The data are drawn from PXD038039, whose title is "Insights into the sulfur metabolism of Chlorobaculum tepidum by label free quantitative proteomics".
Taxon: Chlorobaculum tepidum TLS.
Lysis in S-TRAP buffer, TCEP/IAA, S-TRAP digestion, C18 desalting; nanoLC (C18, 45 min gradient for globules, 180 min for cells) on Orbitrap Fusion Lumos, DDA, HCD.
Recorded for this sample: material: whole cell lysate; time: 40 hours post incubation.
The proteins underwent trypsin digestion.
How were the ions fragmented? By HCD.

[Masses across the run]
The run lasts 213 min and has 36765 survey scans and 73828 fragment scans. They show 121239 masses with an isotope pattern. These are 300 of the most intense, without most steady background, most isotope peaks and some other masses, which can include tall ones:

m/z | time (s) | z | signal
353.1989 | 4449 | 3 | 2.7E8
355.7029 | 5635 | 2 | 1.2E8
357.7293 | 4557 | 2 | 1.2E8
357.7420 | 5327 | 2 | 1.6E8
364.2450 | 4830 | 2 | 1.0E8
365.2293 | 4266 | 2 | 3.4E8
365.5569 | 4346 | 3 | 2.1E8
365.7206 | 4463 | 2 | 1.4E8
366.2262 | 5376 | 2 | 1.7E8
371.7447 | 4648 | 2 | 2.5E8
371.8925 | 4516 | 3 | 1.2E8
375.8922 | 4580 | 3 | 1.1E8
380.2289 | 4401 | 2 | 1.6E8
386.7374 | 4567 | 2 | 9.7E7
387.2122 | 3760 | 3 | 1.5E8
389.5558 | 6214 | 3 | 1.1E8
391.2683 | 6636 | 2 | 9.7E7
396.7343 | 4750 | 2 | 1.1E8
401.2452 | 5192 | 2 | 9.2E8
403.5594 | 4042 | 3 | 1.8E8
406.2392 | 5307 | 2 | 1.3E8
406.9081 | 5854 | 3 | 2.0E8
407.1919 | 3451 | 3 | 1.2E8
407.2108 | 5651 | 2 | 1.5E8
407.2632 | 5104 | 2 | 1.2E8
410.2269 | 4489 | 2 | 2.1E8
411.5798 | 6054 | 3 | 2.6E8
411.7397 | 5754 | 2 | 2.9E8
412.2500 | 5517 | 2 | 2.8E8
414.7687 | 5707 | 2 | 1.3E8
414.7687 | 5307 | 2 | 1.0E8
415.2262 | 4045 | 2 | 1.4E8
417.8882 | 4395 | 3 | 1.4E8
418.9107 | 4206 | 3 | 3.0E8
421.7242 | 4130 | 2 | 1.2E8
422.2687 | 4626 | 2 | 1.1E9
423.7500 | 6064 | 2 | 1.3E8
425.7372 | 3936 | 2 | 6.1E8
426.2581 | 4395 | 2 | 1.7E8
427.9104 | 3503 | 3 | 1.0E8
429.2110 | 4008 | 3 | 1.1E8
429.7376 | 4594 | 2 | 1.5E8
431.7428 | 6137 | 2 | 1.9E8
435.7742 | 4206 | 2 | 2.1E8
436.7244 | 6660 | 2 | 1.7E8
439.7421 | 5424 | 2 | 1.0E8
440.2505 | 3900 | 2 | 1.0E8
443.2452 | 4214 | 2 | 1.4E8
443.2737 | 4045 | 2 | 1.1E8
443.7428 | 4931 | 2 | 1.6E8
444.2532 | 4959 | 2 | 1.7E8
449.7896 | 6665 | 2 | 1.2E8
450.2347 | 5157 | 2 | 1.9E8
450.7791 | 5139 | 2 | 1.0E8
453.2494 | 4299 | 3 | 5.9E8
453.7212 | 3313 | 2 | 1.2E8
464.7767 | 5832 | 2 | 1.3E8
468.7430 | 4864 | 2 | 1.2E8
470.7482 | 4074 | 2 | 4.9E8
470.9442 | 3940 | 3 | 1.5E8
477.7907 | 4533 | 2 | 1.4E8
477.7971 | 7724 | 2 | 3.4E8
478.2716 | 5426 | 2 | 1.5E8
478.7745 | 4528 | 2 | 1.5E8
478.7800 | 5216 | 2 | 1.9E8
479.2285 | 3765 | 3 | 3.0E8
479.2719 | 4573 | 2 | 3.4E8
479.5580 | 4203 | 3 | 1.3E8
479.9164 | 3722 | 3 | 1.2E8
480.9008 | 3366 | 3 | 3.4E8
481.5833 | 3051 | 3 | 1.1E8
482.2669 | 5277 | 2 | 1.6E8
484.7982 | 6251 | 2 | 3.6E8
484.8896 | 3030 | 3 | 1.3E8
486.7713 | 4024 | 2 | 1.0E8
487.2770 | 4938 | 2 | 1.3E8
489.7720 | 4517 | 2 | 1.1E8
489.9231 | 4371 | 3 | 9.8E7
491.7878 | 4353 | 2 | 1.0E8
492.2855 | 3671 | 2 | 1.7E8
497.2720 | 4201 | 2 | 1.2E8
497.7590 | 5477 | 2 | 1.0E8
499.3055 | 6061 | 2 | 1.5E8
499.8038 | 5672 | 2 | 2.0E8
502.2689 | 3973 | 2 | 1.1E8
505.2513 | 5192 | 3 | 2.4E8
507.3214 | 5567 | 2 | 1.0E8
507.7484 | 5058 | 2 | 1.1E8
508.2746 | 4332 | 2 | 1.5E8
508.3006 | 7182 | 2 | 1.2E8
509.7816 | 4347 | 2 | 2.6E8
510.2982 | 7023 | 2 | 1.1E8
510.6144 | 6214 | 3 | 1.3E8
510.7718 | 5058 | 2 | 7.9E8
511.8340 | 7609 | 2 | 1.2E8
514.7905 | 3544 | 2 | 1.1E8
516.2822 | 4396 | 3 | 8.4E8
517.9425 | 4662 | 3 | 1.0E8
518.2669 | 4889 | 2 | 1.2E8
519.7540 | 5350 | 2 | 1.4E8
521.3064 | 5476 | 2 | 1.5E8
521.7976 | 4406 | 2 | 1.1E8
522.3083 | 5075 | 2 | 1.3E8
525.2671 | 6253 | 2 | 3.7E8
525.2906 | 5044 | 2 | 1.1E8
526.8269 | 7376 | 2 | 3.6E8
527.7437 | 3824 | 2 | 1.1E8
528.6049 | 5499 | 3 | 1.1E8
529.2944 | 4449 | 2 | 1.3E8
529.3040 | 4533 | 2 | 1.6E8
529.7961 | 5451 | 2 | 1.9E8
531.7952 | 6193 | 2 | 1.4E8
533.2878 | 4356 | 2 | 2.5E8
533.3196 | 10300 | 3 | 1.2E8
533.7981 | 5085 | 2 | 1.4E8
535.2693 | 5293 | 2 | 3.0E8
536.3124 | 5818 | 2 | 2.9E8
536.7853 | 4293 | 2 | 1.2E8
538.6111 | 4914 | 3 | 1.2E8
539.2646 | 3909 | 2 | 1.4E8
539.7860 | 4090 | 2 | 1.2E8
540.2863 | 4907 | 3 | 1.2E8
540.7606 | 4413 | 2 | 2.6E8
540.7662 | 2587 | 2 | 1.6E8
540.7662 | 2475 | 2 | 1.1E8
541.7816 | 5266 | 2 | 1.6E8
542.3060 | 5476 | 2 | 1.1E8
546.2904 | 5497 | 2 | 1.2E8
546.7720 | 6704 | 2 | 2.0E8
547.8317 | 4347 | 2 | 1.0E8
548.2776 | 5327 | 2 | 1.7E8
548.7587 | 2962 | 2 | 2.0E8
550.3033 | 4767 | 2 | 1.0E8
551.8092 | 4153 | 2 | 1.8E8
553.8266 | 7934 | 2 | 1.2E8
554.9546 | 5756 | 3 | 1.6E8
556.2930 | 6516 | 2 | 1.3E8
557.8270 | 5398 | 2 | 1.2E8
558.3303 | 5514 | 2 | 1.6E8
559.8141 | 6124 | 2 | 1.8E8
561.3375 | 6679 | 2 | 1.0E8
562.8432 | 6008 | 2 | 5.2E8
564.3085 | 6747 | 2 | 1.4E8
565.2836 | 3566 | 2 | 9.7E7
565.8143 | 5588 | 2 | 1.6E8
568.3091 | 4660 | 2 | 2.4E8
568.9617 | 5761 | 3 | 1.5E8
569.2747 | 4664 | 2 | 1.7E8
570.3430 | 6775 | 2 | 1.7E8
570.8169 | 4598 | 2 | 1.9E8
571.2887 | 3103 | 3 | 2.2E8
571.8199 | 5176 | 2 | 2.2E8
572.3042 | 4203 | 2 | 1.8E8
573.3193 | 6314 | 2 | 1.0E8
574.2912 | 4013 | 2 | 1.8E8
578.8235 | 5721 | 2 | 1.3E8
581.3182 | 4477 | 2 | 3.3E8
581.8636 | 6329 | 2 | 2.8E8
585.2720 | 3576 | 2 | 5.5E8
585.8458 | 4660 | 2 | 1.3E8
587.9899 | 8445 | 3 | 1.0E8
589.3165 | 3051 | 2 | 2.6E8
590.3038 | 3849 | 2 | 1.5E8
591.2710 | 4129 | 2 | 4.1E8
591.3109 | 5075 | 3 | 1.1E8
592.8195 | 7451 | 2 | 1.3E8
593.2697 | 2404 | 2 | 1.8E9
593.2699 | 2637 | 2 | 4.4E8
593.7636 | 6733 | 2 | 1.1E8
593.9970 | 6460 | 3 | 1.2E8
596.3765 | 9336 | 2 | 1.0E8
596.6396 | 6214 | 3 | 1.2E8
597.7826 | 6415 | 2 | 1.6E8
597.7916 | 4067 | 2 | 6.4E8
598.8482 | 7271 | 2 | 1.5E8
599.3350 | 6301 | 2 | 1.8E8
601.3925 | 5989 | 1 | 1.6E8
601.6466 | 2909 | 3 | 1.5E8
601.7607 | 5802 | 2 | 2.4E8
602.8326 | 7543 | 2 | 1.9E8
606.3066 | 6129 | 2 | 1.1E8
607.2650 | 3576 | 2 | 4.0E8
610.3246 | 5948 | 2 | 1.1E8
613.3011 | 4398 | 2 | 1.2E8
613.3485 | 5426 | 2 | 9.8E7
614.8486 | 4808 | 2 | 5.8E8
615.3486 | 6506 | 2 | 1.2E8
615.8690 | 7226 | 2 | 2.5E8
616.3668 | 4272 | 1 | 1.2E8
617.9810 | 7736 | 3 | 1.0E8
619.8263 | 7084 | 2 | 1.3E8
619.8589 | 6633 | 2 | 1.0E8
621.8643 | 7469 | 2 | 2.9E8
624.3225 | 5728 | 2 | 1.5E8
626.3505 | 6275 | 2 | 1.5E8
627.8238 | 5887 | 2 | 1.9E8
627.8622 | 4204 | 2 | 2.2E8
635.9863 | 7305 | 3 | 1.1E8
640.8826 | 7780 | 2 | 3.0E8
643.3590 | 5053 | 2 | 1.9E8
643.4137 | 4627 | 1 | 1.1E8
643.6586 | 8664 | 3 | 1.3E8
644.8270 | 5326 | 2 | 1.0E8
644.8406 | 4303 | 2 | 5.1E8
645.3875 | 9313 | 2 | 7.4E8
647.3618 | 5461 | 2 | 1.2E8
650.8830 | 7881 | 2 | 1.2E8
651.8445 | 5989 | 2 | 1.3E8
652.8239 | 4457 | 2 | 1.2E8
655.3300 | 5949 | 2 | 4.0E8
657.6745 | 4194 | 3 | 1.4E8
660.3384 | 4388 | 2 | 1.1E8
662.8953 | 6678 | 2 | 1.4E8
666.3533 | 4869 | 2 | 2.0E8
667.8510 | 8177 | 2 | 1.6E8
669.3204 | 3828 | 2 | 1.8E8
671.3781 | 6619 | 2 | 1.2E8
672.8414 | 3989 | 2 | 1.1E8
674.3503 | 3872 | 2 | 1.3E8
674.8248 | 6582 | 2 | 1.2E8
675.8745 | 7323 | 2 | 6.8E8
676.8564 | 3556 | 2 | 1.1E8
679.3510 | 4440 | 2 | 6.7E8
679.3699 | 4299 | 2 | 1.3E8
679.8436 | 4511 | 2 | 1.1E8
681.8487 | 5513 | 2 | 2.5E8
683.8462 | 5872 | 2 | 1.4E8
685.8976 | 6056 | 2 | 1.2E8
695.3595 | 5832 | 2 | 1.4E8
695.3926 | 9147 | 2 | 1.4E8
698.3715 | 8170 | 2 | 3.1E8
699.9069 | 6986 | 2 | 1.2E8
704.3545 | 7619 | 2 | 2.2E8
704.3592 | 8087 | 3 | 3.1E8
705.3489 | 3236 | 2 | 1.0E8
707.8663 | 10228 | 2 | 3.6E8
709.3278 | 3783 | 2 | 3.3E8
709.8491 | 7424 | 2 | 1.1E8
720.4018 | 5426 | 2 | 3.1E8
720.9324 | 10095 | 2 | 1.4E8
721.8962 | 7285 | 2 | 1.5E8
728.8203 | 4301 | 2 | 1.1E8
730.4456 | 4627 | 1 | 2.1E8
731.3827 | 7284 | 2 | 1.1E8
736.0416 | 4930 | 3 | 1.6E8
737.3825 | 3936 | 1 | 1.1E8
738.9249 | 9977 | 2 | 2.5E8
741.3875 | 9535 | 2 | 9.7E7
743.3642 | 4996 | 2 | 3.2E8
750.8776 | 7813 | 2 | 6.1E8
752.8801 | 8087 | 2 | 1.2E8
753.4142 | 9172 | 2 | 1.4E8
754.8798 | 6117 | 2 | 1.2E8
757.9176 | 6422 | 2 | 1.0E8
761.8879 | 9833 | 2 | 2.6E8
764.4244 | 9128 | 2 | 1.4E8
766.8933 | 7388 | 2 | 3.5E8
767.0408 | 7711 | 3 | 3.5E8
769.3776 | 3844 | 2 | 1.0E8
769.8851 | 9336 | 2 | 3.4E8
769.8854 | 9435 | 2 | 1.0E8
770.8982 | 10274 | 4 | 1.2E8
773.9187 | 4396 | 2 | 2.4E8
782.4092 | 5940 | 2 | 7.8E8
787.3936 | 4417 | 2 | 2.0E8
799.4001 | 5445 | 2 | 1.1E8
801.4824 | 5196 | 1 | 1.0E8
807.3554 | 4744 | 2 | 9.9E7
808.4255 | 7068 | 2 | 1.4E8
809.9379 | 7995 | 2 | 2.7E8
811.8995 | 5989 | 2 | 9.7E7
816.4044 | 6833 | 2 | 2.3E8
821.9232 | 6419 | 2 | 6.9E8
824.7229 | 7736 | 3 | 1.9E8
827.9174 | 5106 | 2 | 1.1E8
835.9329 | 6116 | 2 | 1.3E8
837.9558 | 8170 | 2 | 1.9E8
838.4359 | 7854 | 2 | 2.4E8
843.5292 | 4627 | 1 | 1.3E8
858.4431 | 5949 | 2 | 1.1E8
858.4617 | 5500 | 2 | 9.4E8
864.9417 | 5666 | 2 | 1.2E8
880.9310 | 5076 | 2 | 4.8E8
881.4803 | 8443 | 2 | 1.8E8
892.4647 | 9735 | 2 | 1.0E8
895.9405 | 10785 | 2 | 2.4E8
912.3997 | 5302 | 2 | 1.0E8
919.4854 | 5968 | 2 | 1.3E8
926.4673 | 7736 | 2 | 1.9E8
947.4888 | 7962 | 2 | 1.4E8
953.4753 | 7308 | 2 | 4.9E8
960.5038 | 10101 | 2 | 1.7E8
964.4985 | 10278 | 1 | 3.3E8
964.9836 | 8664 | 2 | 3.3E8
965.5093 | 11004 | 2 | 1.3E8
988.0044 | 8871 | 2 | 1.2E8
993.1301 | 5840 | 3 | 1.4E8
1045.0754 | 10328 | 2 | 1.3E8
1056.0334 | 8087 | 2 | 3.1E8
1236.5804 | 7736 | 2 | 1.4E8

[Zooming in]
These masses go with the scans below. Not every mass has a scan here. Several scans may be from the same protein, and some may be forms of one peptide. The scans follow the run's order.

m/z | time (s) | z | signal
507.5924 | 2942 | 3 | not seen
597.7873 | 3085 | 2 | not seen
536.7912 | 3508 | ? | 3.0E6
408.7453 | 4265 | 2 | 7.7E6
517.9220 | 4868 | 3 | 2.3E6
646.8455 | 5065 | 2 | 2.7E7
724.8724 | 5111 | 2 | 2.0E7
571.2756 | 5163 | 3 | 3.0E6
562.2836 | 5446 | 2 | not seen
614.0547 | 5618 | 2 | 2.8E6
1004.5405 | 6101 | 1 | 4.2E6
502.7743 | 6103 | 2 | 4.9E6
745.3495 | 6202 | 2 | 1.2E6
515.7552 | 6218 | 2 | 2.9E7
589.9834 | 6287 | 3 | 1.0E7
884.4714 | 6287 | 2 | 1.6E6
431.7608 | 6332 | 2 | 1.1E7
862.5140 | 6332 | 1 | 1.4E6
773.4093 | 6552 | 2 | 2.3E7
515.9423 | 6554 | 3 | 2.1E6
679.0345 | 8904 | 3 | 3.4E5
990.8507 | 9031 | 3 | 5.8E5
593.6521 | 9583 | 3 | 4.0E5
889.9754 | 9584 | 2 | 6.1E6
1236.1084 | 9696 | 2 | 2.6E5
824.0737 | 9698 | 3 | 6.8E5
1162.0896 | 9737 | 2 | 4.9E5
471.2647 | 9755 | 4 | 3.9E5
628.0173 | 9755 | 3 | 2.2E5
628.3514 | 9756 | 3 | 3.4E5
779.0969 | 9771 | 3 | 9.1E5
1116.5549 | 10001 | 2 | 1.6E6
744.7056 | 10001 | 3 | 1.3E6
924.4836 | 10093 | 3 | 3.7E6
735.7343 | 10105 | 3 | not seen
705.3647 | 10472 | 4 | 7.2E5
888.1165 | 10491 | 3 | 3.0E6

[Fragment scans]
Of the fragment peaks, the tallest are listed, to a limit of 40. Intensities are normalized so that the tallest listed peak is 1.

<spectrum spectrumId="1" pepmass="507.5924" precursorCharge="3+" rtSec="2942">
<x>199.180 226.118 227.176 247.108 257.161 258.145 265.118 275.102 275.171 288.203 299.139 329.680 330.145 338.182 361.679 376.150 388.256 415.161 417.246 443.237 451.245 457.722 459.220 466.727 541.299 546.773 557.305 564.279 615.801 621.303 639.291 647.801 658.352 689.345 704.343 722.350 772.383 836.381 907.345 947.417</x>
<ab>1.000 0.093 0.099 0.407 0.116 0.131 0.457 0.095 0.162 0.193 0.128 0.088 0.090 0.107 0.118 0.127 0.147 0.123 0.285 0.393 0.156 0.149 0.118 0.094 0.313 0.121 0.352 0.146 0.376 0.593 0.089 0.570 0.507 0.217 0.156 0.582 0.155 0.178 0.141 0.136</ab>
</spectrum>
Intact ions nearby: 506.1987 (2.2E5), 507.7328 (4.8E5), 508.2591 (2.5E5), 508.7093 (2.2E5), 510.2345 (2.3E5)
Peak identities:
275.171	y2 +QK
388.256	y3 +L
689.345	y6 +GED
836.381	y7 +M[Oxidation]
546.773	y9^2 +KQ
647.801	y11^2 +SD
704.343	y12^2 +I
227.176	b2 +LI
257.161	y2-H2O
258.145	y2-NH3
772.383	y7-CH4SO
947.417	y8-NH3
615.801	y11-CH4SO^2
639.291	y11-NH3^2
199.180	a2
459.220	int. SDKQ
Top hit: LISDKQM[Oxidation]GEDLQK
How sure: 0.99
Protein: VpsC protein (vpsC, Q8KFK1)
Looks chimeric with: EYTGM[Oxidation]EIR, 2+, precursor 507.73. Ions: y2 288.203, y3 417.246, y4 564.279, y5 621.303, y6 722.350

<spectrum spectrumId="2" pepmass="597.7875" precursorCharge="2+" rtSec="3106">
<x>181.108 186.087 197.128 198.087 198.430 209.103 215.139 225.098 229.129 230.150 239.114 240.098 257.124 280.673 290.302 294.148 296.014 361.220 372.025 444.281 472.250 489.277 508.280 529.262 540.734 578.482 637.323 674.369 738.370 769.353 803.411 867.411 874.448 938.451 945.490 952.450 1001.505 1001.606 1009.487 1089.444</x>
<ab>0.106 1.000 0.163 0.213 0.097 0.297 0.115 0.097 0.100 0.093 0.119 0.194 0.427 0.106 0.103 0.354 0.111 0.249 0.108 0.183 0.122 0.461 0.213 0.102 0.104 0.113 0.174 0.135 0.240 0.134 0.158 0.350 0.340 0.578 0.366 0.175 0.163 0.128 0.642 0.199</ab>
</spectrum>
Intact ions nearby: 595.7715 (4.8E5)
Peak identities:
294.148	y2 +M[Oxidation]K
508.280	y4 +TL
637.323	y5 +E
738.370	y6 +T
867.411	y7 +E
938.451	y8 +A
1009.487	y9 +A
186.087	b2 +NA
257.124	b3 +A
230.150	y2-CH4SO
444.281	y4-CH4SO
674.369	y6-CH4SO
803.411	y7-CH4SO
874.448	y8-CH4SO
945.490	y9-CH4SO
239.114	b3-H2O
240.098	b3-NH3
229.129	a3
197.128	int. TL-H2O
215.139	int. TL
Top hit: NAAAETETLM[Oxidation]K
How sure: 0.99
Protein: VpsC protein (vpsC, Q8KFK1)

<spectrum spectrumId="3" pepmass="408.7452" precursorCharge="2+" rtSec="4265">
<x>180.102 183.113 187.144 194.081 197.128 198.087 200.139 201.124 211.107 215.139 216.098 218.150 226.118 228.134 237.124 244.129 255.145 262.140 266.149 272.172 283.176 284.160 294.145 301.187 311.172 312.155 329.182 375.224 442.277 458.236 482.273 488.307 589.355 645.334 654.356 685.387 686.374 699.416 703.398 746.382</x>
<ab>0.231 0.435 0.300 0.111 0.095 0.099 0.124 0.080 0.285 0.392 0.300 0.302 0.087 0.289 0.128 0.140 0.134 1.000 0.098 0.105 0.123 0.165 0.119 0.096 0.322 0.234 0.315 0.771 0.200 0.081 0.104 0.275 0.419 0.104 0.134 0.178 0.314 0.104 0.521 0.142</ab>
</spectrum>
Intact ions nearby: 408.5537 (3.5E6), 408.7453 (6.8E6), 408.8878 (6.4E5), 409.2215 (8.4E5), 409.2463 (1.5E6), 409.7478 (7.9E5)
Peak identities:
262.140	y2 +DK
375.224	y3 +L
488.307	y4 +L
589.355	y5 +T
703.398	y6 +N
228.134	b2 +LN
329.182	b3 +T
244.129	y2-H2O
685.387	y6-H2O
686.374	y6-NH3
211.107	b2-NH3
311.172	b3-H2O
312.155	b3-NH3
200.139	a2
301.187	a3
187.144	int. TL-CO
197.128	int. TL-H2O
198.087	int. NT-H2O
215.139	int. TL
216.098	int. NT
Top hit: LNTLLDK
How sure: 0.99
Protein: VpsC protein (vpsC, Q8KFK1)

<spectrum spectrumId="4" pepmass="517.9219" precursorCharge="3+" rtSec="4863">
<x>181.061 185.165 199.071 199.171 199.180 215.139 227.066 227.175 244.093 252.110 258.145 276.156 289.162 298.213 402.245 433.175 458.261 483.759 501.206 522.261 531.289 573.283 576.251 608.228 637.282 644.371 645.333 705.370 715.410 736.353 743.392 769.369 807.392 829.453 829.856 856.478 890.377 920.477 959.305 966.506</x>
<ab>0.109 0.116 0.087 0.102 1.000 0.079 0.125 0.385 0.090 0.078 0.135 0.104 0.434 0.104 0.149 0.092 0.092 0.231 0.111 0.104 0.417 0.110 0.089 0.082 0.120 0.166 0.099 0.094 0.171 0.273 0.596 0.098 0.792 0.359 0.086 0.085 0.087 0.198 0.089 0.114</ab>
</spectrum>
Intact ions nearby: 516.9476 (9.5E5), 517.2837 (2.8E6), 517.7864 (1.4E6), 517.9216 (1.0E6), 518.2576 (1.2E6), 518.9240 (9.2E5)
Peak identities:
402.245	y3 +NLR
531.289	y4 +E
644.371	y5 +L
715.410	y6 +A
829.453	y7 +N
966.506	y8 +H
483.759	y8^2
645.333	y11-H2O^2
227.066	b2-H2O
890.377	b8-H2O
Top hit: EDQNVHNALENLR
How sure: 0.99
Protein: Prephenate dehydratase (pheA, Q8KBW6)
Looks chimeric with: LLAVDM[Oxidation]VEK, 2+, precursor 517.28. Ions: b2 227.175, y2 276.156, b3 298.213, y4 522.261, y5 637.282, y6 736.353, y7 807.392, y8 920.477

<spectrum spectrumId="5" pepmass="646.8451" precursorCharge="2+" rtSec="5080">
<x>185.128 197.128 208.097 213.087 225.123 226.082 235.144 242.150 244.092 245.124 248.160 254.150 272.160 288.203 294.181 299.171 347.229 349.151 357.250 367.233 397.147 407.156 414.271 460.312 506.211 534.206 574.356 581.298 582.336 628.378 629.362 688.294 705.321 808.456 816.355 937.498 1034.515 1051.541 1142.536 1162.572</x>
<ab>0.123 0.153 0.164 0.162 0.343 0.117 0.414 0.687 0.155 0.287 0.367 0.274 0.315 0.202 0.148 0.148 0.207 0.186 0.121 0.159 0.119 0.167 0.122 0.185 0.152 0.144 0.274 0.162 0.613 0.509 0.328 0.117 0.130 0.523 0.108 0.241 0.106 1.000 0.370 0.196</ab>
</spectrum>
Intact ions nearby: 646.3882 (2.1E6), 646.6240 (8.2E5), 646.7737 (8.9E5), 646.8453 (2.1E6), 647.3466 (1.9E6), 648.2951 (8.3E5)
Peak identities:
248.160	y2 +TK
347.229	y3 +V
460.312	y4 +L
574.356	y5 +N
808.456	y7 +YA
937.498	y8 +E
1051.541	y9 +N
242.150	b2 +LQ
1034.515	y9-NH3
1162.572	y10-NH3
581.298	y10-H2O^2
225.123	b2-NH3
816.355	b7-NH3
226.082	int. NE-H2O
244.092	int. NE
299.171	int. ANL
349.151	int. YAN
407.156	int. NEY
Top hit: LQNEYANLVTK
How sure: 0.99
Protein: VpsC protein (vpsC, Q8KFK1)

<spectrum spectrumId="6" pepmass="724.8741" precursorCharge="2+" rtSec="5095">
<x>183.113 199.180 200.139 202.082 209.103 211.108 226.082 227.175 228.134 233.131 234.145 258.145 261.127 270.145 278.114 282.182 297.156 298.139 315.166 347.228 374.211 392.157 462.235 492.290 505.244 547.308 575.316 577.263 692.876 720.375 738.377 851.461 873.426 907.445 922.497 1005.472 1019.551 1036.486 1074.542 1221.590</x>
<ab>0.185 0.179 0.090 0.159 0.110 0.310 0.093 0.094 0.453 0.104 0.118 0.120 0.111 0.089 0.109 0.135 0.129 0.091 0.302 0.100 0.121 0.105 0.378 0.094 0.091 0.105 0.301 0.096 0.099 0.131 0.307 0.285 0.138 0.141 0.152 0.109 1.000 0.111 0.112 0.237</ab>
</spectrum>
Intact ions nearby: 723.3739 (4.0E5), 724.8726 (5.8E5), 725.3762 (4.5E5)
Peak identities:
234.145	y2 +SK
347.228	y3 +L
575.316	y5 +NN
738.377	y6 +Y
851.461	y7 +L
922.497	y8 +A
1019.551	y9 +P
228.134	b2 +LN
315.166	b3 +S
211.108	b2-NH3
297.156	b3-H2O
298.139	b3-NH3
200.139	a2
202.082	int. NS
278.114	int. YN
282.182	int. PAL
392.157	int. YNN
462.235	int. ALYN
505.244	int. LYNN
Top hit: LNSDPALYNNLSK
How sure: 0.99
Protein: VpsC protein (vpsC, Q8KFK1)

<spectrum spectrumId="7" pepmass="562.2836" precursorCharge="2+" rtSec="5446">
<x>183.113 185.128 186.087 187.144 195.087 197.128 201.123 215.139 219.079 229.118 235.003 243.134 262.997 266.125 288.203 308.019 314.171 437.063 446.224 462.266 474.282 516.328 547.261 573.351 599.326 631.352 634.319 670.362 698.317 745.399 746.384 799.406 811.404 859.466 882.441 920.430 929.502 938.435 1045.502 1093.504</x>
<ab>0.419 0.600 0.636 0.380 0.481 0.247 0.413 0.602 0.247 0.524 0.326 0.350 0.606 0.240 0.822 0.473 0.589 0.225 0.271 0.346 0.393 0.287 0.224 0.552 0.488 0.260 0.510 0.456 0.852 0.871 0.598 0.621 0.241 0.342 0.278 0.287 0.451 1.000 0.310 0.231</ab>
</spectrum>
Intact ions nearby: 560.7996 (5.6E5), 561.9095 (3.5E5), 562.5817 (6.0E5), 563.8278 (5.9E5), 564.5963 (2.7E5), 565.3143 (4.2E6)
Peak identities: no ion series assigned
Top hit: unassigned

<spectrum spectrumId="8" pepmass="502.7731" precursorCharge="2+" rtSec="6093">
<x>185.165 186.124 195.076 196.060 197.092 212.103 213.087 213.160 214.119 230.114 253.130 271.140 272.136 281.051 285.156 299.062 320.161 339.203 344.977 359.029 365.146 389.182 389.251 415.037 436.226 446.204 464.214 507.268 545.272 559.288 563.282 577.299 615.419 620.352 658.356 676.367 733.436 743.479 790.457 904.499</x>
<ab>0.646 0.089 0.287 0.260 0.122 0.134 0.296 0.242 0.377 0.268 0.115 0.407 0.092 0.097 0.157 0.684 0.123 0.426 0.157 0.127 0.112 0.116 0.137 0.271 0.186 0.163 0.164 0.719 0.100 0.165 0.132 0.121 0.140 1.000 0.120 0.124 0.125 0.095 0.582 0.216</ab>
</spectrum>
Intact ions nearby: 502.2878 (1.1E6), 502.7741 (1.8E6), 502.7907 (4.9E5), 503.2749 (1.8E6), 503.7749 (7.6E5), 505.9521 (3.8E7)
Peak identities:
230.114	y2 +NP
213.160	b2 +VL
577.299	b6
676.367	b7 +V
212.103	y2-H2O
213.087	y2-NH3
339.203	b4-H2O
559.288	b6-H2O
658.356	b7-H2O
185.165	a2
320.161	int. YGV
365.146	int. GSYG
Top hit: VLGSYGVVNP
How sure: 0.90
Protein: Prephenate dehydratase (pheA, Q8KBW6)
Looks chimeric with: VNGLIAFNR, 2+, precursor 502.29. Ions: b2 214.119, b3 271.140, y4 507.268, y5 620.352, y6 733.436, y7 790.457, y8 904.499

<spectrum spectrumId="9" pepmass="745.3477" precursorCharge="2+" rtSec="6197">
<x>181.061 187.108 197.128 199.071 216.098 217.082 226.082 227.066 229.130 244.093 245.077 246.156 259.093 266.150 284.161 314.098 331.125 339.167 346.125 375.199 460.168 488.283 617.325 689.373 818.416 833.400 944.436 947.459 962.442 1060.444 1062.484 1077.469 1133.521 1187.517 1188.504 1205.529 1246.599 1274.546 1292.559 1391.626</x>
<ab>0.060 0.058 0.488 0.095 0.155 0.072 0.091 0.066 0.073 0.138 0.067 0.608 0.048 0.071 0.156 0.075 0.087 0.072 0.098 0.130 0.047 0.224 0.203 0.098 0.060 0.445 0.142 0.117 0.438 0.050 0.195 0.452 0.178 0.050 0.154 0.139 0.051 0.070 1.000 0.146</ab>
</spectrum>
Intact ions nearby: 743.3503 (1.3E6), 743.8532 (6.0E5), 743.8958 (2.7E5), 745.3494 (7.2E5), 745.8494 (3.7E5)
Peak identities:
689.373	y5
818.416	y6 +E
947.459	y7 +E
1062.484	y8 +D
1133.521	y9 +A
1246.599	y10 +L
244.093	b2 +EN
226.082	b2-H2O
227.066	b2-NH3
339.167	b3-H2O
216.098	a2
Top hit: ENLADEEWNITR
How sure: 0.99
Protein: Prephenate dehydratase (pheA, Q8KBW6)

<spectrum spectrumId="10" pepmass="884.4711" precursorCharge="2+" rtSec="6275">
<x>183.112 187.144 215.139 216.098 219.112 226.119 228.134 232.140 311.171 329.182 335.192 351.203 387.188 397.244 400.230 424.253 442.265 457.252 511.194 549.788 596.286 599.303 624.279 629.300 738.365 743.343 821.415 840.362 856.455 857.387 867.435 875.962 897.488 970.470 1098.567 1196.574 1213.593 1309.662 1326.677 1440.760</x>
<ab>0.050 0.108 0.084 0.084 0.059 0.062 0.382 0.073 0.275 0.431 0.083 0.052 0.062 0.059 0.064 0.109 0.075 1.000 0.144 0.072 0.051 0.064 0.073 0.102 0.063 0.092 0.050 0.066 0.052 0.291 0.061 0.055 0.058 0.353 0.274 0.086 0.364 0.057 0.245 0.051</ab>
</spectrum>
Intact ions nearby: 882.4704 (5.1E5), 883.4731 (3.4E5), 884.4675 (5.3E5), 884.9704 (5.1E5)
Against scan 3, this peptide measures about 951.45 Da heavier. Shared peaks include that scan's b2 and b3. Shifted by that mass: that scan's y2 to 1213.593 (y12 here), y3 to 1326.677 (y13 here).
Peak identities:
232.140	y2 +GR
400.230	y4 +PA
457.252	y5 +G
629.300	y7 +GD
743.343	y8 +N
857.387	y9 +N
970.470	y10 +L
1098.567	y11 +K
549.788	y11^2
1213.593	y12 +D
1326.677	y13 +L
228.134	b2 +LN
329.182	b3 +T
442.265	b4 +L
840.362	y9-NH3
1196.574	y12-NH3
311.171	b3-H2O
424.253	b4-H2O
875.962	precursor-NH3^2
187.144	int. TL-CO
215.139	int. TL
216.098	int. NT
226.119	int. GPA
Top hit: LNTLLDKLNNGDGPAGR
How sure: 0.99
Protein: VpsC protein (vpsC, Q8KFK1)

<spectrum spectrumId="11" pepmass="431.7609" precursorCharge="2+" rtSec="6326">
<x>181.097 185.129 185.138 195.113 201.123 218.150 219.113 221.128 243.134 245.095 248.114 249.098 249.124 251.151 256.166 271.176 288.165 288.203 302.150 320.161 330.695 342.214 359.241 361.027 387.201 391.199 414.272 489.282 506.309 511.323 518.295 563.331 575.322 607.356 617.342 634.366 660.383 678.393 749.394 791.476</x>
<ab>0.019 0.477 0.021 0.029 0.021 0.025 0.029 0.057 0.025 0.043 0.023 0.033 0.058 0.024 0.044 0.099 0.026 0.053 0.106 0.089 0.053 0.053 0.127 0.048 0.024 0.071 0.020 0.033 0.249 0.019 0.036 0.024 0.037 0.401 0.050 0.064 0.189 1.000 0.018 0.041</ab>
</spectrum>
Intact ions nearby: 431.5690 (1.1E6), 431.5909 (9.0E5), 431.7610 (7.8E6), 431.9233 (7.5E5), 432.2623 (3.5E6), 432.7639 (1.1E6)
Peak identities:
288.203	y2 +LR
359.241	y3 +A
506.309	y4 +F
607.356	y5 +T
678.393	y6 +A
791.476	y7 +L
185.129	b2 +AL
256.166	b3 +A
575.322	b6 +TFA
271.176	y2-NH3
342.214	y3-NH3
489.282	y4-NH3
660.383	y6-H2O
330.695	y6-H2O^2
219.113	int. FA
221.128	int. TF-CO
249.124	int. TF
302.150	int. ATF-H2O
320.161	int. ATF
391.199	int. ATFA
Top hit: ALATFALR
How sure: 0.99
Protein: Prephenate dehydratase (pheA, Q8KBW6)

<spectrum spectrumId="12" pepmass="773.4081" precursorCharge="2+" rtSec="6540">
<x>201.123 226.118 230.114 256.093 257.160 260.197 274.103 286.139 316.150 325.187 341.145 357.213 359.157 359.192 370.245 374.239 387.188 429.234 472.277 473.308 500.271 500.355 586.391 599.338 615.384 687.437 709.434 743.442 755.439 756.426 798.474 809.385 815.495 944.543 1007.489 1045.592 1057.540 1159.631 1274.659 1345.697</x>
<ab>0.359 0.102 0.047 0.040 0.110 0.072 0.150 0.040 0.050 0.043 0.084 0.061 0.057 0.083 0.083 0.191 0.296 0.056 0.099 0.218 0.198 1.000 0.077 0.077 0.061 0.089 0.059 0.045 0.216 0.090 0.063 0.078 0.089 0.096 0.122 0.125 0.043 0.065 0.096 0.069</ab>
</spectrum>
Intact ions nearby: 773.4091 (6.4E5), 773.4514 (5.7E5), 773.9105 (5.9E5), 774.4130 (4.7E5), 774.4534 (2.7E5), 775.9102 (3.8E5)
Peak identities:
260.197	y2 +LK
374.239	y3 +N
473.308	y4 +V
586.391	y5 +I
687.437	y6 +T
815.495	y7 +Q
944.543	y8 +E
1045.592	y9 +T
1159.631	y10 +N
1274.659	y11 +D
1345.697	y12 +A
201.123	b2 +SL
387.188	b4 +AD
357.213	y3-NH3
798.474	y7-NH3
359.192	a4
341.145	int. TEQ-H2O
359.157	int. TEQ
Top hit: SLADNTEQTIVNLK
How sure: 0.99
Protein: VpsC protein (vpsC, Q8KFK1)

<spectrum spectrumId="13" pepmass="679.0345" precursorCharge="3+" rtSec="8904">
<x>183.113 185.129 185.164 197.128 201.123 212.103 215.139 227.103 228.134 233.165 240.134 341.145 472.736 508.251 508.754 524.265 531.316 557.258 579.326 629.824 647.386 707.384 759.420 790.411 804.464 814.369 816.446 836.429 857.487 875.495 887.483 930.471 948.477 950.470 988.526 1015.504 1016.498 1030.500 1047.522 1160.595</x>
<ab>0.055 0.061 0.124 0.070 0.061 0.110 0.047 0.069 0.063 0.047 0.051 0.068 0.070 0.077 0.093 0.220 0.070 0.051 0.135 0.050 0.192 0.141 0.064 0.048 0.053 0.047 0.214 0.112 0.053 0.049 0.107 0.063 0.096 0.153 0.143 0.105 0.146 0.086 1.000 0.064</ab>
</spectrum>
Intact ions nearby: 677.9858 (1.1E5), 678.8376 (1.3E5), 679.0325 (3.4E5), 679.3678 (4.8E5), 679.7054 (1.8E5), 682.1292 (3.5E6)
Peak identities:
579.326	y5
707.384	y6 +Q
836.429	y7 +E
950.470	y8 +N
1047.522	y9 +P
524.265	y9^2
1160.595	y10 +L
804.464	b7
875.495	b8 +A
1030.500	y9-NH3
240.134	b2-NH3
857.487	b8-H2O
183.113	int. SI-H2O
185.129	int. AL
201.123	int. SI
212.103	int. PN
341.145	int. PNE
Top hit: QKTSIVFALPNEQGSLFR
How sure: 0.90
Protein: Prephenate dehydratase (pheA, Q8KBW6)
Looks chimeric with: AGESGKLFGTVTAGDIAEALK, 3+, precursor 679.03. Ions: y5 531.316, y7 759.420, b8 790.411, y8 816.446, y9 887.483, b10 948.477, y10 988.526

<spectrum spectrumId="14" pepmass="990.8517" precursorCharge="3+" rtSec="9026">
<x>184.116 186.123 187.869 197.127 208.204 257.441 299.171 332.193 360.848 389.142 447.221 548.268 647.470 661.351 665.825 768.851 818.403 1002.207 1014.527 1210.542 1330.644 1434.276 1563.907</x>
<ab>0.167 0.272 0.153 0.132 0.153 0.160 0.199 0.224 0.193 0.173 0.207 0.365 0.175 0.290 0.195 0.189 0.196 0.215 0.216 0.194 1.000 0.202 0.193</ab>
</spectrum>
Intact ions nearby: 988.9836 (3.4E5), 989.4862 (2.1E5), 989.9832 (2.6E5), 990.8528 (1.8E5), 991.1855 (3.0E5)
Peak identities:
332.193	y3 +NAK
447.221	y4 +D
548.268	y5 +T
661.351	y6 +L
1330.644	y13
665.825	y13^2
1014.527	y19-H2O^2
186.123	int. GK
197.127	int. PV
Top hit: AGTGKPVKEGDFIQLVPEDGLSALTDNAK
How sure: 0.60
Protein: VpsC protein (vpsC, Q8KFK1), if the peptide is right

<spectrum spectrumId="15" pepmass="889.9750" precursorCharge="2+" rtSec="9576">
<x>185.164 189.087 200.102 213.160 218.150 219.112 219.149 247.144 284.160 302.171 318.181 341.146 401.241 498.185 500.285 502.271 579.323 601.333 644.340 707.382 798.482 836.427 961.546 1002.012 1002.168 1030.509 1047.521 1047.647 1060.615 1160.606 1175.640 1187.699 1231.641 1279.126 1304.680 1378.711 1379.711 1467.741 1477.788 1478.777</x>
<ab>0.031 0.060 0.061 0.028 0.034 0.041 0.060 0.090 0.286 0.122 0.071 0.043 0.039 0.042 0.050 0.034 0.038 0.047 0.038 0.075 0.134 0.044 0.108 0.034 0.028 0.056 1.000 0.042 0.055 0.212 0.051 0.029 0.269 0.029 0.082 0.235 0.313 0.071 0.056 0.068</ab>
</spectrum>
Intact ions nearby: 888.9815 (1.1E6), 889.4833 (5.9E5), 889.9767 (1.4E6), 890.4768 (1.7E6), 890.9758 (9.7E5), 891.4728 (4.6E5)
Compared with scan 13, the neutral mass is about 256.15 Da lighter. Recurring here: that scan's y5, y6, y7, y9 and y10.
Peak identities:
579.323	y5
707.382	y6 +Q
836.427	y7 +E
1047.521	y9 +PN
1160.606	y10 +L
1231.641	y11 +A
1378.711	y12 +F
1477.788	y13 +V
189.087	b2 +TS
302.171	b3 +I
401.241	b4 +V
284.160	b3-H2O
601.333	b6-H2O
185.164	int. IV-CO
213.160	int. IV
219.112	int. FA
219.149	int. VF-CO
247.144	int. VF
318.181	int. VFA
341.146	int. PNE
1379.711	y12 isotope
Top hit: TSIVFALPNEQGSLFR
How sure: 0.99
Protein: Prephenate dehydratase (pheA, Q8KBW6)

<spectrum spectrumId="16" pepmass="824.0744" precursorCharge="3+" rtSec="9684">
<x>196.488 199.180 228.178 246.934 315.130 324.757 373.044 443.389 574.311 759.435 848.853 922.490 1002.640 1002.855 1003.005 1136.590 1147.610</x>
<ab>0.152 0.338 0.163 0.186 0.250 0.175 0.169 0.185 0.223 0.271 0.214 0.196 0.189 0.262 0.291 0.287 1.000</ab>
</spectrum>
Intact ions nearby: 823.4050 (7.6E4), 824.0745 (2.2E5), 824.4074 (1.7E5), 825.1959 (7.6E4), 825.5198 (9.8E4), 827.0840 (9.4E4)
Peak identities:
759.435	y7
922.490	y8 +Y
1147.610	y11 +PGA
574.311	y11^2
315.130	int. QGE
Top hit: M[Oxidation]TNWLIAYQGEPGAYSEIAALR
How sure: 0.60
Protein: Prephenate dehydratase (pheA, Q8KBW6), if the peptide is right

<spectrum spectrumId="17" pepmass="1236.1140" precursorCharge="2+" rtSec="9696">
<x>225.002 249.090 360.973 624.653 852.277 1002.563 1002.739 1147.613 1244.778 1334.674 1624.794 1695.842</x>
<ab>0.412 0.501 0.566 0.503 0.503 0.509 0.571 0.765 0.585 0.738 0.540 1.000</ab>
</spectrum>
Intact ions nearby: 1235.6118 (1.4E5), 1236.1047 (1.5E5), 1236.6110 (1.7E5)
Peak identities:
1147.613	y11
1624.794	y15
1695.842	y16 +A
249.090	b2 +M[Oxidation]T
Top hit: M[Oxidation]TNWLIAYQGEPGAYSEIAALR isolated at M+1
How sure: 0.50
Alternative assignments: MTNW[Oxidation]LIAYQGEPGAYSEIAALR isolated at M+1 (prob. 0.05)
Protein: Prephenate dehydratase (pheA, Q8KBW6), if the peptide is right

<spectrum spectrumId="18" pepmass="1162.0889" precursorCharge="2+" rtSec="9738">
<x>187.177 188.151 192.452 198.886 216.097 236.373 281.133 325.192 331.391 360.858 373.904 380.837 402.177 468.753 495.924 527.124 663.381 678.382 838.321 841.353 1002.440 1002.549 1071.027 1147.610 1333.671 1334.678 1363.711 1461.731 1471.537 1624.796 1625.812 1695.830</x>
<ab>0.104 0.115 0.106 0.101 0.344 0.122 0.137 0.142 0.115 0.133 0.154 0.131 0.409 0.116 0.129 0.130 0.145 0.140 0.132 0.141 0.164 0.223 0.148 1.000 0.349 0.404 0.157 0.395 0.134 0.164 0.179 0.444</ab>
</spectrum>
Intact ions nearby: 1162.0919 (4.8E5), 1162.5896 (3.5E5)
Peak identities:
1147.610	y11
1333.671	y13 +GE
1461.731	y14 +Q
1624.796	y15 +Y
1695.830	y16 +A
216.097	b2 +TN
402.177	b3 +W
1334.678	y13 isotope
1625.812	y15 isotope
Top hit: TNWLIAYQGEPGAYSEIAALR
How sure: 0.90
Protein: Prephenate dehydratase (pheA, Q8KBW6)

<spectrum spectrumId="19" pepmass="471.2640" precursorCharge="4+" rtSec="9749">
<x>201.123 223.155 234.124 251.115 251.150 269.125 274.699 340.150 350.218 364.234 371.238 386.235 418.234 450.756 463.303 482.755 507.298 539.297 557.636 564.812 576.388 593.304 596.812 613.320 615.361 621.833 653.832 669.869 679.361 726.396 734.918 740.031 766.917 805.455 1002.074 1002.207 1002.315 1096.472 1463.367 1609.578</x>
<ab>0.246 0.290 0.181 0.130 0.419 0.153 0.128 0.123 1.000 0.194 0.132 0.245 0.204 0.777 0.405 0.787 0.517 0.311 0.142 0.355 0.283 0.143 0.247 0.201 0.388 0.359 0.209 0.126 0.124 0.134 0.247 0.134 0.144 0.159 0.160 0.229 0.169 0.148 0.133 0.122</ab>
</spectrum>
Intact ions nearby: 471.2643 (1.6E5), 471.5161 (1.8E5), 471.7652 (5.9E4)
Peak identities:
679.361	y5
418.234	y6^2 +R
482.755	y7^2 +E
539.297	y8^2 +I
596.812	y9^2 +D
653.832	y10^2 +N
766.917	y12^2 +II
350.218	b3 +VIH
463.303	b4 +I
576.388	b5 +I
805.455	b7 +ND
371.238	y3-CH4SO
615.361	y5-CH4SO
386.235	y6-CH4SO^2
450.756	y7-CH4SO^2
507.298	y8-CH4SO^2
564.812	y9-CH4SO^2
621.833	y10-CH4SO^2
734.918	y12-CH4SO^2
364.234	int. IHI
Top hit: VIHIINDIERPFM[Oxidation]IR
How sure: 0.99
Protein: N-acetyltransferase domain-containing protein (CT1733, Q8KBQ2)

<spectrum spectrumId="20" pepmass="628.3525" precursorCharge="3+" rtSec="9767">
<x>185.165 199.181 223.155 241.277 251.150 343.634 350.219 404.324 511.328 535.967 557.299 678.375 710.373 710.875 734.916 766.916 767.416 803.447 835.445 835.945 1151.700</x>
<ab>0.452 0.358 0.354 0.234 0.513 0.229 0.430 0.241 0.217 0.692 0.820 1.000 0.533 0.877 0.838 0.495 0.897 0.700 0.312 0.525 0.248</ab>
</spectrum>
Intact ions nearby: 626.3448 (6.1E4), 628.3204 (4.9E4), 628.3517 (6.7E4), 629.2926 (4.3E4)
Peak identities:
835.445	y6
710.373	y11^2
766.916	y12^2 +I
557.299	y13^3 +H
350.219	b3 +VIH
678.375	y11-CH4SO^2
734.916	y12-CH4SO^2
185.165	a2
710.875	y11^2 isotope
767.416	y12^2 isotope
Top hit: VIHIINDIERPFM[Oxidation]IR isolated at M+1
How sure: 0.60
Protein: N-acetyltransferase domain-containing protein (CT1733, Q8KBQ2), if the peptide is right

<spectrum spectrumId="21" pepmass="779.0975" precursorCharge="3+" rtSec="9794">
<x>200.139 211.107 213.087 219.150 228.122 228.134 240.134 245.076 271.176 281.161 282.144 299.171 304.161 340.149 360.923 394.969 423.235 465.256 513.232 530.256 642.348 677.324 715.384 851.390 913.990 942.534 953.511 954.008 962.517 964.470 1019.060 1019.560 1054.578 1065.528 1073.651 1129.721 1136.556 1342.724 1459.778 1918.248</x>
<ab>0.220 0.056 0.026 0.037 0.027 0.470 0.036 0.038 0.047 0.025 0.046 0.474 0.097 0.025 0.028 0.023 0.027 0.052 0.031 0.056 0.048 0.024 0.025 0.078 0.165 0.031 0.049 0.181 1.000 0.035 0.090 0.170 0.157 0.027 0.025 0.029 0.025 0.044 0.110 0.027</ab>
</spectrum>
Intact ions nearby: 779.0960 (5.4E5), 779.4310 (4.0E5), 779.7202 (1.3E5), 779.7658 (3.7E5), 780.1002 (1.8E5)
Peak identities:
304.161	y2 +ER
530.256	y4 +PE
677.324	y5 +F
851.390	y7 +SS
964.470	y8 +I
1065.528	y9 +T
1136.556	y10 +A
1459.778	y13 +PIL
913.990	y17^2
962.517	y18^2 +P
1019.060	y19^2 +L
1054.578	y20^2 +A
228.134	b2 +NL
299.171	b3 +A
513.232	y4-NH3
953.511	y18-H2O^2
954.008	y18-NH3^2
211.107	b2-NH3
281.161	b3-H2O
282.144	b3-NH3
200.139	a2
271.176	a3
465.256	int. PPGGR
1019.560	y19^2 isotope
Top hit: NLALPPGGRPILATISSFPEER
How sure: 0.99
Protein: N-acetyltransferase domain-containing protein (CT1733, Q8KBQ2)

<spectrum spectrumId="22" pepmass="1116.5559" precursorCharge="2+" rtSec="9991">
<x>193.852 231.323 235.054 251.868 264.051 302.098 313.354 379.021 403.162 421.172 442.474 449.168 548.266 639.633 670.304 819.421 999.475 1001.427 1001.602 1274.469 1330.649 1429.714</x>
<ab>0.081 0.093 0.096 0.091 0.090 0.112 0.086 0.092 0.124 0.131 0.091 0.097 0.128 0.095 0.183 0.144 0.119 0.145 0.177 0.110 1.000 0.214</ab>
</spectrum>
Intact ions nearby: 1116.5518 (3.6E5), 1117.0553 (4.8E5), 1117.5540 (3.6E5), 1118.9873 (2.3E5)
Peak identities:
548.266	y5
819.421	y8 +SAL
1330.649	y13
1429.714	y14 +V
302.098	b3 +EGD
449.168	b4 +F
421.172	a4
Top hit: EGDFIQLVPEDGLSALTDNAK
How sure: 0.90
Protein: VpsC protein (vpsC, Q8KFK1)

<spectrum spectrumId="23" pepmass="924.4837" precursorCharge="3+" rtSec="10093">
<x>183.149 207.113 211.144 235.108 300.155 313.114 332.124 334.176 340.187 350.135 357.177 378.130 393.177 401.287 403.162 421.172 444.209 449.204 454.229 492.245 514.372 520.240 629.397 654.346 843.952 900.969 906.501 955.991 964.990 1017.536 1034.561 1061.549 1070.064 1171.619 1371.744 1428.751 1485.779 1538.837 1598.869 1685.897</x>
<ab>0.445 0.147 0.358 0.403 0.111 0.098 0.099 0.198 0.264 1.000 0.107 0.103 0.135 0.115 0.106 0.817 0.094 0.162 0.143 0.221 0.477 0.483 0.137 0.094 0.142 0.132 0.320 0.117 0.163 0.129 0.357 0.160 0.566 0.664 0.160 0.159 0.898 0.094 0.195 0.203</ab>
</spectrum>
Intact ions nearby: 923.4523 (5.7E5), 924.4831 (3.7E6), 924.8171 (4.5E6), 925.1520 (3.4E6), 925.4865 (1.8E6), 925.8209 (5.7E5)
Peak identities:
401.287	y3 +LLR
514.372	y4 +L
629.397	y5 +D
906.501	y7 +NY
1034.561	y8 +Q
1171.619	y9 +H
1371.744	y11 +SI
1428.751	y12 +G
1485.779	y13 +G
1598.869	y14 +L
1685.897	y15 +S
964.990	y17^2 +EN
1070.064	y19^2 +PI
350.135	b3 +ADY
421.172	b4 +A
520.240	b5 +V
1017.536	y8-NH3
955.991	y17-H2O^2
1061.549	y19-NH3^2
332.124	b3-H2O
403.162	b4-H2O
393.177	a4
492.245	a5
183.149	int. IP-CO
207.113	int. YA-CO
211.144	int. IP
235.108	int. YA
334.176	int. YAV
340.187	int. PIE
357.177	int. IEN
444.209	int. IENS
449.204	int. DYAV
454.229	int. PIEN
654.346	int. PIENSL
Top hit: ADYAVIPIENSLGGSIHQNYDLLLR
How sure: 0.98
Protein: Prephenate dehydratase (pheA, Q8KBW6)

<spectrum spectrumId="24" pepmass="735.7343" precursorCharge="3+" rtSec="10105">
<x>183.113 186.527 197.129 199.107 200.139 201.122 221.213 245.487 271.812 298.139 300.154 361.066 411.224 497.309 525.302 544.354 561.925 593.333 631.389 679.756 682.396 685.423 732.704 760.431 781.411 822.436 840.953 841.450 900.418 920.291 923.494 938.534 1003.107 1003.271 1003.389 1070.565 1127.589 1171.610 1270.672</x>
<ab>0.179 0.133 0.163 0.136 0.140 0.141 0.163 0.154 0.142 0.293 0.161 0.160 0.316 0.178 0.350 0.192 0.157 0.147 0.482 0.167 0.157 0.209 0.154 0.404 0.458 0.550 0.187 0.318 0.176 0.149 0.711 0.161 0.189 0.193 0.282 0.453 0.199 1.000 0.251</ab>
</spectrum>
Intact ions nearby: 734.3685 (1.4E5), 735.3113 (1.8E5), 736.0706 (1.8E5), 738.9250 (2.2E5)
Peak identities:
544.354	y5
631.389	y6 +S
760.431	y7 +E
923.494	y8 +Y
1070.565	y9 +F
1171.610	y10 +T
1270.672	y11 +V
840.953	y15^2
199.107	b2 +TP
525.302	b6
822.436	b9 +PAE
200.139	y3-NH3^2
497.309	a6
183.113	int. VT-H2O
197.129	int. PV
201.122	int. VT
298.139	int. PAE
411.224	int. IPAE
841.450	y15^2 isotope
Top hit: TPVGGIPAELVTFYESGALKR
How sure: 0.99
Protein: Uncharacterized protein (CT1219, Q8KD36)

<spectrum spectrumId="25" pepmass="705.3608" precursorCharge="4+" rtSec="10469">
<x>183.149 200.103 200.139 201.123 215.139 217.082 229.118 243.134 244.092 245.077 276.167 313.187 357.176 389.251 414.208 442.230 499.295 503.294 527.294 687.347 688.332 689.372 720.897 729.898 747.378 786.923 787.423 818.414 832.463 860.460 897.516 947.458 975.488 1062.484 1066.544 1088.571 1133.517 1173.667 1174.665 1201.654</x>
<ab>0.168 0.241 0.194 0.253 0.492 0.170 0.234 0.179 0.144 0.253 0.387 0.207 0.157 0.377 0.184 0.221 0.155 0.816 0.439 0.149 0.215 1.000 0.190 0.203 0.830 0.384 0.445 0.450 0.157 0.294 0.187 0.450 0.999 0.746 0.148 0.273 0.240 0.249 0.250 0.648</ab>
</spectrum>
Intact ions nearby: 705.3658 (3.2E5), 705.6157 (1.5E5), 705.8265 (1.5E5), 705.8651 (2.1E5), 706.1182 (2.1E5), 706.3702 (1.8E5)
Compared with scan 9, this peptide measures about 1328.73 Da heavier. Shared peaks include that scan's y5, y6, y7, y8 and y9.
Peak identities:
276.167	y2 +TR
389.251	y3 +I
503.294	y4 +N
689.372	y5 +W
818.414	y6 +E
947.458	y7 +E
1062.484	y8 +D
1133.517	y9 +A
414.208	b4
527.294	b5 +L
747.378	b7 +YG
860.460	b8 +L
975.488	b9 +D
1088.571	b10 +I
1201.654	b11 +L
729.898	b13^2 +KE
786.923	b14^2 +N
720.897	b13-H2O^2
499.295	a5
832.463	a8
1173.667	a11
201.123	int. LD-CO
215.139	int. IT
217.082	int. DE-CO
229.118	int. LD
243.134	int. EL
244.092	int. EN
245.077	int. DE
357.176	int. ENL
787.423	b14^2 isotope
1174.665	a11 isotope
Top hit: RAGELYGLDILKENLADEEWNITR
How sure: 0.90
Protein: Prephenate dehydratase (pheA, Q8KBW6)

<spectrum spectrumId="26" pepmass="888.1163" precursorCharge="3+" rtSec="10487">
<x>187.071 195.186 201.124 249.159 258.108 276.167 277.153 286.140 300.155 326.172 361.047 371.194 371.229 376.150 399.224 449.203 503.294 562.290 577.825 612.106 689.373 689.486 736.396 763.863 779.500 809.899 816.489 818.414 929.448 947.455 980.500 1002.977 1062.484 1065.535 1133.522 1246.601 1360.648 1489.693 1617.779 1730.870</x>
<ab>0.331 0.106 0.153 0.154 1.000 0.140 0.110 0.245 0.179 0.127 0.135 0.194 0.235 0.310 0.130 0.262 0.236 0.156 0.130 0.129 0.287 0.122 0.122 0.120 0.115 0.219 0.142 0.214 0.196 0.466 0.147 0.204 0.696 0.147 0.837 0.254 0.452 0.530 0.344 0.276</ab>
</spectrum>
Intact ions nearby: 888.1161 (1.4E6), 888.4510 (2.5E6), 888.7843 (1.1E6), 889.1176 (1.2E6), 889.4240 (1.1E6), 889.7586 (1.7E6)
Relative to scan 25, this peptide measures about 156.09 Da lighter. Shared peaks include scan 25's y2, y4, y5, y6, y7, y8 and y9.
Peak identities:
276.167	y2 +TR
503.294	y4 +NI
689.373	y5 +W
818.414	y6 +E
947.455	y7 +E
1062.484	y8 +D
1133.522	y9 +A
1246.601	y10 +L
1360.648	y11 +N
1489.693	y12 +E
1617.779	y13 +K
1730.870	y14 +L
258.108	b3 +AGE
371.194	b4 +L
929.448	y7-H2O
187.071	int. GE
249.159	int. LY-CO
277.153	int. LY
286.140	int. GLD
300.155	int. GEL
371.229	int. LKE
399.224	int. GLDI
449.203	int. YGLD
Top hit: AGELYGLDILKENLADEEWNITR
How sure: 0.99
Protein: Prephenate dehydratase (pheA, Q8KBW6)

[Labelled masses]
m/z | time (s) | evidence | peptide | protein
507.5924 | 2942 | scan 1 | LISDKQM[Oxidation]GEDLQK | vpsC
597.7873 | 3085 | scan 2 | NAAAETETLM[Oxidation]K | vpsC
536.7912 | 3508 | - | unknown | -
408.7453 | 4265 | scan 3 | LNTLLDK | vpsC
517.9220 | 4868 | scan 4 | EDQNVHNALENLR | pheA
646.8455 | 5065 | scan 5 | LQNEYANLVTK | vpsC
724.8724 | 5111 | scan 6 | LNSDPALYNNLSK | vpsC
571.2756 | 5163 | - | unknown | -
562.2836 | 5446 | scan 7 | unknown | -
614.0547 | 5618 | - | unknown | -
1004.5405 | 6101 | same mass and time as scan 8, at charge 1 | VLGSYGVVNP | pheA
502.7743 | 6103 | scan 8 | VLGSYGVVNP | pheA
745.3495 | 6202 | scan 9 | ENLADEEWNITR | pheA
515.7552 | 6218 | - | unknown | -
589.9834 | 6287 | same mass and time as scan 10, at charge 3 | LNTLLDKLNNGDGPAGR | vpsC
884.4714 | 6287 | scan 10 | LNTLLDKLNNGDGPAGR | vpsC
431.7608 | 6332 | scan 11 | ALATFALR | pheA
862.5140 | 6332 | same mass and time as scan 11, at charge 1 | ALATFALR | pheA
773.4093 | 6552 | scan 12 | SLADNTEQTIVNLK | vpsC
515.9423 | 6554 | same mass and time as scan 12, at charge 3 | SLADNTEQTIVNLK | vpsC
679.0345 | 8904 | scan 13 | QKTSIVFALPNEQGSLFR | pheA
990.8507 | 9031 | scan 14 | AGTGKPVKEGDFIQLVPEDGLSALTDNAK (uncertain) | vpsC, if the peptide is right
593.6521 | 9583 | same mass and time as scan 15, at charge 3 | TSIVFALPNEQGSLFR | pheA
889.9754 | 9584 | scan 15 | TSIVFALPNEQGSLFR | pheA
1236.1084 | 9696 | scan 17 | M[Oxidation]TNWLIAYQGEPGAYSEIAALR isolated at M+1 (uncertain) | pheA, if the peptide is right
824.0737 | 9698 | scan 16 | M[Oxidation]TNWLIAYQGEPGAYSEIAALR (uncertain) | pheA, if the peptide is right
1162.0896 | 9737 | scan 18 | TNWLIAYQGEPGAYSEIAALR | pheA
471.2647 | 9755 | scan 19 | VIHIINDIERPFM[Oxidation]IR | N-acetyltransferase domain-containing protein (Q8KBQ2)
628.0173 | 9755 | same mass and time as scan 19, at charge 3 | VIHIINDIERPFM[Oxidation]IR | N-acetyltransferase domain-containing protein (Q8KBQ2)
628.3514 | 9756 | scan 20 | VIHIINDIERPFM[Oxidation]IR isolated at M+1 (uncertain) | N-acetyltransferase domain-containing protein (Q8KBQ2), if the peptide is right
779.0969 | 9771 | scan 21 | NLALPPGGRPILATISSFPEER | N-acetyltransferase domain-containing protein (Q8KBQ2)
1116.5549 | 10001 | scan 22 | EGDFIQLVPEDGLSALTDNAK | vpsC
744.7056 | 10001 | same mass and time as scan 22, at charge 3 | EGDFIQLVPEDGLSALTDNAK | vpsC
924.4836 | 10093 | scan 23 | ADYAVIPIENSLGGSIHQNYDLLLR | pheA
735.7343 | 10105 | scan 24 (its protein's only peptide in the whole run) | TPVGGIPAELVTFYESGALKR | Uncharacterized protein (Q8KD36) (rests on one peptide)
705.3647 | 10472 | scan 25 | RAGELYGLDILKENLADEEWNITR | pheA
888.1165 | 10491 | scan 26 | AGELYGLDILKENLADEEWNITR | pheA

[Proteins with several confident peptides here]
- Scans 1, 2, 3, 5, 6, 10, 12 and 22: 8 peptides of VpsC protein (vpsC, Q8KFK1). These scans cover residues 91-101, 130-150, 156-185, 219-243 and 255-267 of its 292 residues. Scan 14 may belong here too.
- Scans 4, 8, 9, 11, 13, 15, 18, 23, 25 and 26: 10 peptides of Prephenate dehydratase (pheA, Q8KBW6). These scans cover residues 2-22, 44-68, 149-172, 196-221, 251-263 and 271-280 of its 280 residues. Scans 16 and 17 may belong here too.
- Scans 19 and 21: 2 peptides of N-acetyltransferase domain-containing protein (CT1733, Q8KBQ2). These scans cover residues 13-27 and 163-184 of its 267 residues. Scan 20 may belong here too.